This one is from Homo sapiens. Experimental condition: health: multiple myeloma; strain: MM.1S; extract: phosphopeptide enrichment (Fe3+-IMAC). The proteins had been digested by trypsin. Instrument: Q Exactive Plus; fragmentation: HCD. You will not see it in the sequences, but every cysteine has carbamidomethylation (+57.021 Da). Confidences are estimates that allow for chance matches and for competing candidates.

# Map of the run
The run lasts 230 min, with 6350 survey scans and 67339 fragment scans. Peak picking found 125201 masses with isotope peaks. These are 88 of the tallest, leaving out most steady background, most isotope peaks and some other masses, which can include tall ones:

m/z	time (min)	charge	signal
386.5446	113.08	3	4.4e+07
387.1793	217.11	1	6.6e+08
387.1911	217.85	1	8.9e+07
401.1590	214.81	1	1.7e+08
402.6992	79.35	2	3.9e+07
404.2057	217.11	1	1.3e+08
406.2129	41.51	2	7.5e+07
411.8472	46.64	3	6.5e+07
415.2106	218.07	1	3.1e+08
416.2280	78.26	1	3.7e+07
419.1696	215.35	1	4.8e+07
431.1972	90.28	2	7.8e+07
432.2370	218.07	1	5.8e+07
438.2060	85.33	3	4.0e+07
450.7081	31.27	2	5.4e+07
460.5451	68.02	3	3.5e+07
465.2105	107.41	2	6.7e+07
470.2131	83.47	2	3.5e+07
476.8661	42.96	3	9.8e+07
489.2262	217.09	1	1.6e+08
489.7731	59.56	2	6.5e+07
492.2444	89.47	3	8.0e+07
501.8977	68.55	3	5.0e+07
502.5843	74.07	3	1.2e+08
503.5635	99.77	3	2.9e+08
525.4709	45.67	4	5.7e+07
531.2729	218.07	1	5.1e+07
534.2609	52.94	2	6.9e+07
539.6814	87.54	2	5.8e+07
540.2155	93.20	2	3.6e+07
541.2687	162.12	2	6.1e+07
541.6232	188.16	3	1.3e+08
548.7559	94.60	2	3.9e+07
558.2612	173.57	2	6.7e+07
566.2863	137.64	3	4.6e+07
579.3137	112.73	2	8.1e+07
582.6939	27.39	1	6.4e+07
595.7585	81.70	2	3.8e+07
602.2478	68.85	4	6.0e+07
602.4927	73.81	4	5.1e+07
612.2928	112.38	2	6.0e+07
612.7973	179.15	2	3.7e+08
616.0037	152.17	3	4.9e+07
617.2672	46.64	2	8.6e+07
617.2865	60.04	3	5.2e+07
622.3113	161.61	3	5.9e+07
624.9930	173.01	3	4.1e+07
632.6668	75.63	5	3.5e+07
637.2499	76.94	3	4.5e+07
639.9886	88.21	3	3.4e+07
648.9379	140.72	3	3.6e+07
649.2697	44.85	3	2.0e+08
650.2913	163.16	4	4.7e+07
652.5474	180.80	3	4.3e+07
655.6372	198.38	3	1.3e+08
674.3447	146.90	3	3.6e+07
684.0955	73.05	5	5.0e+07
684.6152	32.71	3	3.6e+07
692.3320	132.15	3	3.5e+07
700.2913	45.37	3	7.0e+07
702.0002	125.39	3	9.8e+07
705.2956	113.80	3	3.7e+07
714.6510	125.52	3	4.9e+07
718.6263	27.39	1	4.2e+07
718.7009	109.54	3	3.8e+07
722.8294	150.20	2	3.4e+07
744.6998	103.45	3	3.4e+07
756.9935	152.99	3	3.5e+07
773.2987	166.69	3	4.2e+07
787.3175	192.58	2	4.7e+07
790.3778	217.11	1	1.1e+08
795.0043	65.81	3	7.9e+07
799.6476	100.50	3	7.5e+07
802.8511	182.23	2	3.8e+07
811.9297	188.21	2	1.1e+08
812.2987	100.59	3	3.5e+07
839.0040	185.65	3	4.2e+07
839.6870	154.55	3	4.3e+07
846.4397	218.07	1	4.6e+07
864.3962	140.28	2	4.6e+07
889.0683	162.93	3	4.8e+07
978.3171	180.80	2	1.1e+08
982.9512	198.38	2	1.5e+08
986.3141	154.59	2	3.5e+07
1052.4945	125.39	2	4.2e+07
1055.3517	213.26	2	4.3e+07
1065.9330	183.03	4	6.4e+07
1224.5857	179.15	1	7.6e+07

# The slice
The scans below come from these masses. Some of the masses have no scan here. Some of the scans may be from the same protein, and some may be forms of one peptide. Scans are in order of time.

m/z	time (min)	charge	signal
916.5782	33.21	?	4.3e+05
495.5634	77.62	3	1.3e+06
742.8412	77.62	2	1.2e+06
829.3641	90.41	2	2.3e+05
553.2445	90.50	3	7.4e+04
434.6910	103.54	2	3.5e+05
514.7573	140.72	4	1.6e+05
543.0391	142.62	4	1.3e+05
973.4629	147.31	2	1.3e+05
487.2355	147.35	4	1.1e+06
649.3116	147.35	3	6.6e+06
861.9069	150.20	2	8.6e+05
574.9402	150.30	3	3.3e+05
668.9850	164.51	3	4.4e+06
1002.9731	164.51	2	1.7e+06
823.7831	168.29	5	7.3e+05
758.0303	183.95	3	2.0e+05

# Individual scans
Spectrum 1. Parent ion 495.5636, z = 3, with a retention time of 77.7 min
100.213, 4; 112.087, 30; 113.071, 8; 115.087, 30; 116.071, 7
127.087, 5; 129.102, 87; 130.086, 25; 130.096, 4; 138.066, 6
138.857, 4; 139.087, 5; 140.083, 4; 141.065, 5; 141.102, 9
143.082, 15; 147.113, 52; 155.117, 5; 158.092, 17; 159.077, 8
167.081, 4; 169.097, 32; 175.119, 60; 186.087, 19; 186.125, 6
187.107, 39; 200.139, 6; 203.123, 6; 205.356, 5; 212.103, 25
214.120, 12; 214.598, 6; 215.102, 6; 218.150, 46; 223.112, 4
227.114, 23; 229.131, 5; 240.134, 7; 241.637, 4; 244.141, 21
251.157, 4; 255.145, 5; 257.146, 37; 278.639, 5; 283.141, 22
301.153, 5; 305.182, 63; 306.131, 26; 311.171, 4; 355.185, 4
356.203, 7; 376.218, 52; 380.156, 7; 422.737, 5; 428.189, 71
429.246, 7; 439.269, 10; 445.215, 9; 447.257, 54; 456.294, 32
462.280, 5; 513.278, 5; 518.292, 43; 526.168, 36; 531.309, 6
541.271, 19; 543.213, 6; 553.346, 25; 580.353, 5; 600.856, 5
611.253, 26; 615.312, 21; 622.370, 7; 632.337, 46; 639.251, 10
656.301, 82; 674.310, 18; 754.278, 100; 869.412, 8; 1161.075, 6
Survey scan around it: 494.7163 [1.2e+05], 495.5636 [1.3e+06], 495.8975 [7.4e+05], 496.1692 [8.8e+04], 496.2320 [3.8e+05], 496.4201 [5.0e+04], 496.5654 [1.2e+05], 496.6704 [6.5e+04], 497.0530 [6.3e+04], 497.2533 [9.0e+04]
Peptide: SRS(+79.97)DIDVNAAASAK
Estimated confidence: very strong
Source protein: CLIP-associating protein 1 (CLASP1, Q7Z460)
Fragment ions: imm. R-17 = 112.087 | internal AA-28 = 115.087 | y1-18 = 129.102 | y1-17 = 130.086 | internal AS-18 = 141.065 | internal AA = 143.082 | y1 = 147.113 | internal NA-28 = 158.092 | internal AS = 159.077 | internal NA = 186.087 | internal VN-28 = 186.125 | internal DV-28 = 187.107 | y2-18 = 200.139 | internal VN = 214.120 | b4-98^2+ = 214.598 | internal DV = 215.102 | y2 = 218.150 | b2-17 = 227.114 | b2 = 244.141 | internal AAAS = 301.153 | y3 = 305.182 | y4 = 376.218 | b4-98 = 428.189 | y5-18 = 429.246 | y5 = 447.257 | y6 = 518.292 | b4 = 526.168 | b5-98 = 541.271 | a5 = 611.253 | y7-17 = 615.312 | y7 = 632.337 | b5 = 639.251 | b6-98 = 656.301 | b6 = 754.278 | b8-98 = 869.412

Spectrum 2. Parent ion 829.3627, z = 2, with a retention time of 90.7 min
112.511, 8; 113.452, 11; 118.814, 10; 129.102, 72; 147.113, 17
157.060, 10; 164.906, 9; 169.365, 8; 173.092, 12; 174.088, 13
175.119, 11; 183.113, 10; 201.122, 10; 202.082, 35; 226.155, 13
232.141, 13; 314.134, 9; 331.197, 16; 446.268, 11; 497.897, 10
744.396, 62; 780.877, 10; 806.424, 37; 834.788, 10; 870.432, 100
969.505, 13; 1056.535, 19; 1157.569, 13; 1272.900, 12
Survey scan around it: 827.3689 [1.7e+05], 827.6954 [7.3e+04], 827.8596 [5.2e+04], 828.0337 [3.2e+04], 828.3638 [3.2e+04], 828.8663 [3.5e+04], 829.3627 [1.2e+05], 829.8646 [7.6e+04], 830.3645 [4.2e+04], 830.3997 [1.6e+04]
Peptide: NSSNTSVGS(+79.97)PSNTIGR
Estimated confidence: very strong
Source protein: CLIP-associating protein 1 (CLASP1, Q7Z460)
Fragment ions: a2 = 174.088 | y1 = 175.119 | b2 = 202.082 | y2 = 232.141 | y4 = 446.268 | y7 = 744.396 | y10-98 = 969.505 | y11-98 = 1056.535

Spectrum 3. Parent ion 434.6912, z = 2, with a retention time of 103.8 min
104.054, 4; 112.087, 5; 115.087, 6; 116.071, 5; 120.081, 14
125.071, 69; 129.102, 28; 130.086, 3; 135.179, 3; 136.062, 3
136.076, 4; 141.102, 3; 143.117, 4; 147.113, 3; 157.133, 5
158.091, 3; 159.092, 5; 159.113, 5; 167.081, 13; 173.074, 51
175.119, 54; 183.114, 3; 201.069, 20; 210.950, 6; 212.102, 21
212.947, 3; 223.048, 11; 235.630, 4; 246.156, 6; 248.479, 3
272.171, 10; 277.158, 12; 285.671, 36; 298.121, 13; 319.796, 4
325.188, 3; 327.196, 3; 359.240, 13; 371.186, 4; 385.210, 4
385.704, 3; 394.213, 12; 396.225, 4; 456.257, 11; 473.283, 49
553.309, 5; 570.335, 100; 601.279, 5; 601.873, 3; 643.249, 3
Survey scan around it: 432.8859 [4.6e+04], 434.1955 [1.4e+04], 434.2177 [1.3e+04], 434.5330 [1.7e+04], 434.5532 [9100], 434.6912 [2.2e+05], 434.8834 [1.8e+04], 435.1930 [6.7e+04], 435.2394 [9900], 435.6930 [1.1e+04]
Peptide: S(+79.97)MPNLAR
Estimated confidence: very strong
Source protein: SLAIN motif-containing protein 1 (SLAIN1, Q8ND83)
Fragment ions: imm. M = 104.054 | imm. R-17 = 112.087 | y1-17 = 158.091 | y1 = 175.119 | b2-98 = 201.069 | internal PN = 212.102 | y2 = 246.156 | y5-17^2+ = 277.158 | y5^2+ = 285.671 | b3-98 = 298.121 | internal PNL = 325.188 | y3 = 359.240 | precursor-98^2+ = 385.704 | internal PNLA = 396.225 | y4-17 = 456.257 | y4 = 473.283 | y5-17 = 553.309 | y5 = 570.335

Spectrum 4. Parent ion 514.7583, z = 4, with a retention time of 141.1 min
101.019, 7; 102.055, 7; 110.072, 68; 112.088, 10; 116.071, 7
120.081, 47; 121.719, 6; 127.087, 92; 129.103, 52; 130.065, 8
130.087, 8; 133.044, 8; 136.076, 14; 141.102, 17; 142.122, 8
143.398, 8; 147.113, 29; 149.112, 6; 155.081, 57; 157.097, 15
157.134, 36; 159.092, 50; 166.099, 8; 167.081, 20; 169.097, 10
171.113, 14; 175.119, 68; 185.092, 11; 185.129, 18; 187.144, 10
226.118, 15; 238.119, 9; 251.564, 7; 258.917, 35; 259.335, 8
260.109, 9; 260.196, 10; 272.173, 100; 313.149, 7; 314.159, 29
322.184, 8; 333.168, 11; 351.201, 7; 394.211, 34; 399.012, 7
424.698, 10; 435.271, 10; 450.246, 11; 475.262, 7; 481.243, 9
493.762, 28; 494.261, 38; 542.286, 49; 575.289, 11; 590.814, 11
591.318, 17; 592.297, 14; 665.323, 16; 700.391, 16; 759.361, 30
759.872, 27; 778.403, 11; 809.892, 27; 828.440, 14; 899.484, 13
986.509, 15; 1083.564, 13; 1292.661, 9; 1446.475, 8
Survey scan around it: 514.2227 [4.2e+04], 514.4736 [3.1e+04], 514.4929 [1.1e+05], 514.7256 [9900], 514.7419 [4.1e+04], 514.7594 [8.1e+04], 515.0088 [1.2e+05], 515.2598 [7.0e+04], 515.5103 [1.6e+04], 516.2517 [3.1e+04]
Peptide: TPKDS(+79.97)PGIPPSAGAHQLFR
Estimated confidence: moderate
Runners-up: T(+79.97)PKDSPGIPPSAGAHQLFR (very weak)
The site of the modification is ambiguous.
Source protein: Ribosomal protein S6 kinase alpha-1 (RPS6KA1, Q15418)
Fragment ions, taking the likeliest candidate: imm. H = 110.072 | imm. R-17 = 112.088 | imm. F = 120.081 | a2 = 171.113 | y1 = 175.119 | internal PSAG = 313.149 | y2 = 322.184 | b7-98^2+ = 333.168 | y11^3+ = 394.211 | y3 = 435.271 | y8^2+ = 450.246 | internal PPSAGA = 481.243 | y9^2+ = 493.762 | y10^2+ = 542.286 | y11^2+ = 590.814 | b7-98 = 665.323 | y5 = 700.391 | b8-98 = 778.403 | y7 = 828.440 | y8 = 899.484 | y9 = 986.509 | y10 = 1083.564

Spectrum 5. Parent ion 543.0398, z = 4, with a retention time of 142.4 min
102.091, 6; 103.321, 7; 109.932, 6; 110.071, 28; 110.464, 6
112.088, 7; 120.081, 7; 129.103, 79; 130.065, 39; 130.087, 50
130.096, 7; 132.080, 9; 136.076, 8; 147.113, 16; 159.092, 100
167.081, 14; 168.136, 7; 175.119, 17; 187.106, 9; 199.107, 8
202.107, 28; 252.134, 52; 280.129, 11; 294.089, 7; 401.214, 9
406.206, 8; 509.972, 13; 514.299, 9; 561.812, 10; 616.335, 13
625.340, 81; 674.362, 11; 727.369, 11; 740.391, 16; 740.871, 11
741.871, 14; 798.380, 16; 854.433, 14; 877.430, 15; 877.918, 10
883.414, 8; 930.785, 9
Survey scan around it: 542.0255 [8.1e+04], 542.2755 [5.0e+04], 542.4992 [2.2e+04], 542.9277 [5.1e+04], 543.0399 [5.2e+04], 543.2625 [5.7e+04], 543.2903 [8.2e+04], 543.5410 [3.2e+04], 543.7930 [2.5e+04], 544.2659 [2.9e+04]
Peptide: unassigned

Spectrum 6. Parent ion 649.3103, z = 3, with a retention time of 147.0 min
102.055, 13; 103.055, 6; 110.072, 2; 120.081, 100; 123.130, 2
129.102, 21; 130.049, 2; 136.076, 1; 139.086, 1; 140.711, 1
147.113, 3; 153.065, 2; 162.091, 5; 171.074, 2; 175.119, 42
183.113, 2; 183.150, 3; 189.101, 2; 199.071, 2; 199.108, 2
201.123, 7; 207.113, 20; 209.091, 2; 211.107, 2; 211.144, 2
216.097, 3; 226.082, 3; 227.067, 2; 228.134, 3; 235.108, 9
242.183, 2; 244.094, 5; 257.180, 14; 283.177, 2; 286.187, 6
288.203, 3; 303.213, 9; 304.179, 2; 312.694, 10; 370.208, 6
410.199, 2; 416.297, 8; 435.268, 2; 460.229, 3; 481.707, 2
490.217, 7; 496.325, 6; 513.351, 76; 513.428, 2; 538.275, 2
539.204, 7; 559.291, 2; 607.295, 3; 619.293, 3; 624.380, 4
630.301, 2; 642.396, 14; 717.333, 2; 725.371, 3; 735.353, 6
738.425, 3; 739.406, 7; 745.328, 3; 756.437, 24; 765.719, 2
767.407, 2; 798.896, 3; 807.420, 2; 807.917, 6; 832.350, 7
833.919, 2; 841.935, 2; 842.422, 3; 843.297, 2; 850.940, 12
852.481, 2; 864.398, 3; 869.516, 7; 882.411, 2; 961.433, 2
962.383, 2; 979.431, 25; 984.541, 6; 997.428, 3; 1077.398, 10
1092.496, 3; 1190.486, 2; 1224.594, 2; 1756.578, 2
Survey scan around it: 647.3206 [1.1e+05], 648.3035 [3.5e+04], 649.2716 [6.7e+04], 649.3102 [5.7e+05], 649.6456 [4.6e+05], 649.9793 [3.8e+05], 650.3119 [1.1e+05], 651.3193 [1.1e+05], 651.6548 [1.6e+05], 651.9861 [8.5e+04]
Peptide: FSFRS(+79.97)QEDLNEPIKR
Estimated confidence: very strong
Source protein: CLIP-associating protein 1 (CLASP1, Q7Z460)
Fragment ions: imm. E = 102.055 | imm. F = 120.081 | y1 = 175.119 | internal PI-28 = 183.150 | a2 = 207.113 | internal PI = 211.144 | internal NE-28 = 216.097 | internal NE-18 = 226.082 | internal LN = 228.134 | b2 = 235.108 | internal NE = 244.094 | y4^2+ = 257.180 | y2-17 = 286.187 | y2 = 303.213 | y5-18^2+ = 312.694 | y6-17^2+ = 370.208 | y3 = 416.297 | y7^2+ = 435.268 | b8-98^2+ = 490.217 | y4-17 = 496.325 | y4 = 513.351 | b4 = 538.275 | b8^2+ = 539.204 | b5-98 = 607.295 | y5-18 = 624.380 | y5 = 642.396 | b6-98 = 735.353 | y6-18 = 738.425 | y6-17 = 739.406 | y6 = 756.437 | y13-98^2+ = 807.420 | y14-98^2+ = 850.940 | y7-17 = 852.481 | b7-98 = 864.398 | y7 = 869.516 | b7 = 962.383 | b8-98 = 979.431 | y8 = 984.541 | b8 = 1077.398 | b9-98 = 1092.496 | b9 = 1190.486

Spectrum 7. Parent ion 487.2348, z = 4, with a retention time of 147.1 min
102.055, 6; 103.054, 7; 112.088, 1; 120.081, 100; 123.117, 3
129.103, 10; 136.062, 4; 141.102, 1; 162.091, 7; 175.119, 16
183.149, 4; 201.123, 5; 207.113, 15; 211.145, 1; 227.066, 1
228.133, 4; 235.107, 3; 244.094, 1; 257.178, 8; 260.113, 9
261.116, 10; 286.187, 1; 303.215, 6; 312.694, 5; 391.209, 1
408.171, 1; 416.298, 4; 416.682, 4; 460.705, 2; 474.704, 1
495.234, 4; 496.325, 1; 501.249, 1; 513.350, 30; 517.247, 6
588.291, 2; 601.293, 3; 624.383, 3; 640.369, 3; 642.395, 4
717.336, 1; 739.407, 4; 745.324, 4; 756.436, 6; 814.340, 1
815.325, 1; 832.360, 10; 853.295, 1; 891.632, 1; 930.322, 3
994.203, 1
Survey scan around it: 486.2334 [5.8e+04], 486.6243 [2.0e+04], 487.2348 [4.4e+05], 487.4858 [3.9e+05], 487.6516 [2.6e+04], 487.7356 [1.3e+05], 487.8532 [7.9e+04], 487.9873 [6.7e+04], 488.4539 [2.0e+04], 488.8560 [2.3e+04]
Same neutral mass as scan 6, in a different charge state and at about the same time. The peaks in common include scan 6's b2, y1, y2, y3, y4, y4^2+, y5 and y6.
Peptide: FSFRS(+79.97)QEDLNEPIKR
Estimated confidence: strong
Runners-up: FS(+79.97)FRSQEDLNEPIKR (very weak)
The site of the modification is ambiguous.
Source protein: CLIP-associating protein 1 (CLASP1, Q7Z460)
Fragment ions, taking the likeliest candidate: imm. E = 102.055 | imm. R-17 = 112.088 | imm. F = 120.081 | y1 = 175.119 | internal PI-28 = 183.149 | a2 = 207.113 | internal PI = 211.145 | internal LN = 228.133 | b2 = 235.107 | internal NE = 244.094 | y4^2+ = 257.178 | y2-17 = 286.187 | y2 = 303.215 | y5-18^2+ = 312.694 | internal SFR = 391.209 | y3 = 416.298 | y4-17 = 496.325 | y4 = 513.350 | y5-18 = 624.383 | y5 = 642.395 | y6-17 = 739.407 | y6 = 756.436 | b6-18 = 815.325

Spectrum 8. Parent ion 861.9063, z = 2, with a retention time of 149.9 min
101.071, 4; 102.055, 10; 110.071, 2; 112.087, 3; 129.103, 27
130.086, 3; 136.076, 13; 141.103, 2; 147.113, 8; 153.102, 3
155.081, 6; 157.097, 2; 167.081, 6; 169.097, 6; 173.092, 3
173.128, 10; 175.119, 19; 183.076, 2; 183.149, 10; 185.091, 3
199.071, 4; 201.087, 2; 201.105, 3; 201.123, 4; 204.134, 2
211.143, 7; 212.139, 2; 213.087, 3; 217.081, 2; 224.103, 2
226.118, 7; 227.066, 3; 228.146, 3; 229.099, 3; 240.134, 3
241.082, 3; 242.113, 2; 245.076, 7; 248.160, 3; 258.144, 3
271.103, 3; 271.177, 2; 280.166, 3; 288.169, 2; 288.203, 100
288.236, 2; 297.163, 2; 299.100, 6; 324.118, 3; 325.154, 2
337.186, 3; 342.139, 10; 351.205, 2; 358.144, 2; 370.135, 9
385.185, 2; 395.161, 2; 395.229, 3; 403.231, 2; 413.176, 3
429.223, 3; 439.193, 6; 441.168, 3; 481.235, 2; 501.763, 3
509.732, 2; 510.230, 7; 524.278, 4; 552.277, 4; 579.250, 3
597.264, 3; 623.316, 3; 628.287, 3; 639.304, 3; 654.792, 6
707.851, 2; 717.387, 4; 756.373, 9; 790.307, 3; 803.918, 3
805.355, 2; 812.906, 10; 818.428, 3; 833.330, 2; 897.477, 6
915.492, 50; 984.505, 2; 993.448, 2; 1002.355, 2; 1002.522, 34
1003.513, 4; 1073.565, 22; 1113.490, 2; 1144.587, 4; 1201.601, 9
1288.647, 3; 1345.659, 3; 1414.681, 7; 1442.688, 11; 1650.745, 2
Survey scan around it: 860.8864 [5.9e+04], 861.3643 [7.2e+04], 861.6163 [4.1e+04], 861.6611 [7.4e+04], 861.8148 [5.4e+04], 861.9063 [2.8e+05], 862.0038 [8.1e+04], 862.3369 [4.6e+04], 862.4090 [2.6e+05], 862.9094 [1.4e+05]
Peptide: LPS(+79.97)GSGAASPTGSAVDIR
Estimated confidence: very strong
Source protein: Neuroblast differentiation-associated protein AHNAK (AHNAK, Q09666)
Fragment ions: imm. R-17 = 112.087 | internal SP-28 = 157.097 | internal SP-18 = 167.081 | y1 = 175.119 | a2 = 183.149 | internal SP = 185.091 | b2 = 211.143 | internal SAV-18 = 240.134 | internal SAV = 258.144 | y2-17 = 271.177 | b3-98 = 280.166 | y2 = 288.203 | b4-98 = 337.186 | y3 = 403.231 | b6-98 = 481.235 | y10^2+ = 501.763 | b7-98 = 552.277 | b8-98 = 623.316 | y16-98^2+ = 707.851 | y7 = 717.387 | y17-98^2+ = 756.373 | b9-18 = 790.307 | y17^2+ = 805.355 | precursor-98^2+ = 812.906 | y8 = 818.428 | y9-18 = 897.477 | y9 = 915.492 | y10-18 = 984.505 | y10 = 1002.522 | y11 = 1073.565 | y12 = 1144.587 | y13 = 1201.601 | y14 = 1288.647 | y15 = 1345.659 | y16-98 = 1414.681

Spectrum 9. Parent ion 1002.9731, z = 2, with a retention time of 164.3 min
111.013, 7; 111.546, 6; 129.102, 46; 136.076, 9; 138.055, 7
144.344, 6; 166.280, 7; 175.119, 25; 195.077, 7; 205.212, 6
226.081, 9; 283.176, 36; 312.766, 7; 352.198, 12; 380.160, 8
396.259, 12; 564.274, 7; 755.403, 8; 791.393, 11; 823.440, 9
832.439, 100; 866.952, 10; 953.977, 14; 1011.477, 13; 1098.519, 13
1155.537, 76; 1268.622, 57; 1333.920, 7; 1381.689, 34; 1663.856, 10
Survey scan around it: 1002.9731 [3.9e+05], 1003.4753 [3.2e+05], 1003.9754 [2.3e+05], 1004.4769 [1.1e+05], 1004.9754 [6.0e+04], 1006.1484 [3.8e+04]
Peptide: SSS(+79.97)PGKLLGSGYGGLTGGSSR
Estimated confidence: strong
Runners-up: S(+79.97)SSPGKLLGSGYGGLTGGSSR (very weak)
The site of the modification is ambiguous.
Source protein: CLIP-associating protein 1 (CLASP1, Q7Z460)
Fragment ions, taking the likeliest candidate: imm. Y = 136.076 | y1 = 175.119 | internal PGK = 283.176 | internal PGKL = 396.259 | y6 = 564.274 | y16^2+ = 755.403 | y9 = 791.393 | y18-18^2+ = 823.440 | y18^2+ = 832.439 | y19-98^2+ = 866.952 | precursor-98^2+ = 953.977 | y11 = 1011.477 | y12 = 1098.519 | y13 = 1155.537 | y14 = 1268.622 | y15 = 1381.689 | y18 = 1663.856

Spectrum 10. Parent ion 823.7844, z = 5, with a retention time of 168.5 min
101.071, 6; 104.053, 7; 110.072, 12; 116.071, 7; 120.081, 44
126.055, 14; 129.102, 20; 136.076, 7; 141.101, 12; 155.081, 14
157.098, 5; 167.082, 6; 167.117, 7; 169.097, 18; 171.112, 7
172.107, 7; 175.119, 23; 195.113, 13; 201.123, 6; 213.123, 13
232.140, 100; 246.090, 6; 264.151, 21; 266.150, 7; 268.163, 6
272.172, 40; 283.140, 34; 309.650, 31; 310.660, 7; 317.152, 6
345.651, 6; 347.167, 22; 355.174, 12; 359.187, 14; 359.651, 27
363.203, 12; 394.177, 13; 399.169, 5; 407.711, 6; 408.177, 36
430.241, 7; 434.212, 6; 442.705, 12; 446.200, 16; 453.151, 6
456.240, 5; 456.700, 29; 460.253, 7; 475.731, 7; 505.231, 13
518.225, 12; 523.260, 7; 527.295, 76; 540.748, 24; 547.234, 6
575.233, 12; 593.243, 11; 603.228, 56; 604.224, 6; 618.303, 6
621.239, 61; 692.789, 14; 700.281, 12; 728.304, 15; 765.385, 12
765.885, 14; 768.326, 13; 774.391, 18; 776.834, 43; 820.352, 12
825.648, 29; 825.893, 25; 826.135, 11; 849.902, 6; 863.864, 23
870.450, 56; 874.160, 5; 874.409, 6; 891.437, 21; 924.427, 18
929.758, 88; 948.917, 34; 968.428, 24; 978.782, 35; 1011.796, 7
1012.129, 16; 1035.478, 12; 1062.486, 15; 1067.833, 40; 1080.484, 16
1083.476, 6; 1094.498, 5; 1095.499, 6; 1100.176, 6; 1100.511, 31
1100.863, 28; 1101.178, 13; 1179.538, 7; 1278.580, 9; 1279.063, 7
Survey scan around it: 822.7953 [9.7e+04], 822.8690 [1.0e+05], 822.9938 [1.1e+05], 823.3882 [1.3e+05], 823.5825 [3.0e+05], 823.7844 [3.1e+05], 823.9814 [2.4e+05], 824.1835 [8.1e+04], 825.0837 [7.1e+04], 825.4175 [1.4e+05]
Peptide: none found

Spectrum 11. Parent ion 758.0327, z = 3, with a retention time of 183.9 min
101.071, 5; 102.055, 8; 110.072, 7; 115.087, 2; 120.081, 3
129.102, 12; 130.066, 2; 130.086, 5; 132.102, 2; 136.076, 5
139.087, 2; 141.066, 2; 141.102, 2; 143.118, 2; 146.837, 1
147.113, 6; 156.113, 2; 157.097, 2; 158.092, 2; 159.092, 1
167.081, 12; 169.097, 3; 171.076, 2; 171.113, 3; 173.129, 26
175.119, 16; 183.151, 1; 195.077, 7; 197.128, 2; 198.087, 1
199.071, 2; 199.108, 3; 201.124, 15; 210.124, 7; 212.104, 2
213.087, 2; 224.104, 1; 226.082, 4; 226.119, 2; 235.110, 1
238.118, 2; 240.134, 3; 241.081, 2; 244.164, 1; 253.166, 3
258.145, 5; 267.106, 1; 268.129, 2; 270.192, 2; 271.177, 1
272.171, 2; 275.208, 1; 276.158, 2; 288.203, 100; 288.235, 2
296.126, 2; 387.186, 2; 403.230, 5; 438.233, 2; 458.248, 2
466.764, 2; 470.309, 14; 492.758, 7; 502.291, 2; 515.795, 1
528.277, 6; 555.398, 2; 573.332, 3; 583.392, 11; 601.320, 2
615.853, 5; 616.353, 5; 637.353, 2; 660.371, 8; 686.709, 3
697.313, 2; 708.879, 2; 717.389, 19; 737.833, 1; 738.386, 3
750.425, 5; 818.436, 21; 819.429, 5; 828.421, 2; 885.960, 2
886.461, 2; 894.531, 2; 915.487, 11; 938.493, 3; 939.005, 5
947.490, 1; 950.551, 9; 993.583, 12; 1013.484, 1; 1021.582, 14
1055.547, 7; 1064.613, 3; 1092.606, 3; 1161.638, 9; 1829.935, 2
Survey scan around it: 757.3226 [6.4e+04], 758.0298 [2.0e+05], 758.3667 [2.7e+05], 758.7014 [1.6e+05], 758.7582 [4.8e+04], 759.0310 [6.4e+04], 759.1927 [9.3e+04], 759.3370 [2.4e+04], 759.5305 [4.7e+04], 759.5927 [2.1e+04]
Relative to scan 8, the neutral mass is about 549.28 Da heavier. The peaks in common include scan 8's y1, y2, y3, y7, y8 and y9.
Peptide: TVIRLPS(+79.97)GSGAAS(+79.97)PTGSAVDIR
Estimated confidence: weak
Runners-up: TVIRLPSGS(+79.97)GAAS(+79.97)PTGSAVDIR (weak)
The site of the modification is ambiguous.
Source protein: Neuroblast differentiation-associated protein AHNAK (AHNAK, Q09666)
Fragment ions, taking the likeliest candidate: internal AV-28 = 143.118 | y1-17 = 158.092 | internal AV = 171.113 | a2 = 173.129 | y1 = 175.119 | internal PT = 199.108 | b2 = 201.124 | internal SAV-18 = 240.134 | internal SAV = 258.145 | y2-18 = 270.192 | y2-17 = 271.177 | y2 = 288.203 | y3 = 403.230 | y9^2+ = 458.248 | b4 = 470.309 | y10-98^2+ = 492.758 | y11-98^2+ = 528.277 | a5 = 555.398 | y5 = 573.332 | b5 = 583.392 | y6 = 660.371 | y7 = 717.389 | y8 = 818.436 | b8-18 = 886.461 | y9 = 915.487 | b10-98 = 950.551 | b11-98 = 1021.582 | y11-98 = 1055.547 | b12-98 = 1092.606

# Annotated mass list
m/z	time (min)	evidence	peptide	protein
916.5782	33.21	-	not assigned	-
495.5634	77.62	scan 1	SRS(+79.97)DIDVNAAASAK	CLASP1
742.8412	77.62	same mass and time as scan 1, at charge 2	SRS(+79.97)DIDVNAAASAK	CLASP1
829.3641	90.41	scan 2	NSSNTSVGS(+79.97)PSNTIGR	CLASP1
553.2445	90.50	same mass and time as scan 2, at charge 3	NSSNTSVGS(+79.97)PSNTIGR	CLASP1
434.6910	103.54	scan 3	S(+79.97)MPNLAR	SLAIN1
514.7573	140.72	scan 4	TPKDS(+79.97)PGIPPSAGAHQLFR (site uncertain)	RPS6KA1
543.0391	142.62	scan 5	not assigned	-
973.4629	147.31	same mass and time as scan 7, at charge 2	FSFRS(+79.97)QEDLNEPIKR (site uncertain)	CLASP1
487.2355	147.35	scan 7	FSFRS(+79.97)QEDLNEPIKR (site uncertain)	CLASP1
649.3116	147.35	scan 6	FSFRS(+79.97)QEDLNEPIKR	CLASP1
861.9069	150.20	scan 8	LPS(+79.97)GSGAASPTGSAVDIR	AHNAK
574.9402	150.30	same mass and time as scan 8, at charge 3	LPS(+79.97)GSGAASPTGSAVDIR	AHNAK
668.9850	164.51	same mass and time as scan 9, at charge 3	SSS(+79.97)PGKLLGSGYGGLTGGSSR (site uncertain)	CLASP1
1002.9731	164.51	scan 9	SSS(+79.97)PGKLLGSGYGGLTGGSSR (site uncertain)	CLASP1
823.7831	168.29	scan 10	not assigned	-
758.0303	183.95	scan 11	TVIRLPS(+79.97)GSGAAS(+79.97)PTGSAVDIR (site uncertain)	AHNAK

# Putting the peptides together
- Scans 1, 2, 6, 7 and 9: 4 peptides of CLIP-associating protein 1 (CLASP1, Q7Z460). These scans cover residues 598-611, 686-706, 1083-1098 and 1192-1206 of its 1538 residues.
- Scans 8 and 11: 2 peptides of Neuroblast differentiation-associated protein AHNAK (AHNAK, Q09666). These scans cover residues 204-225 of its 5890 residues.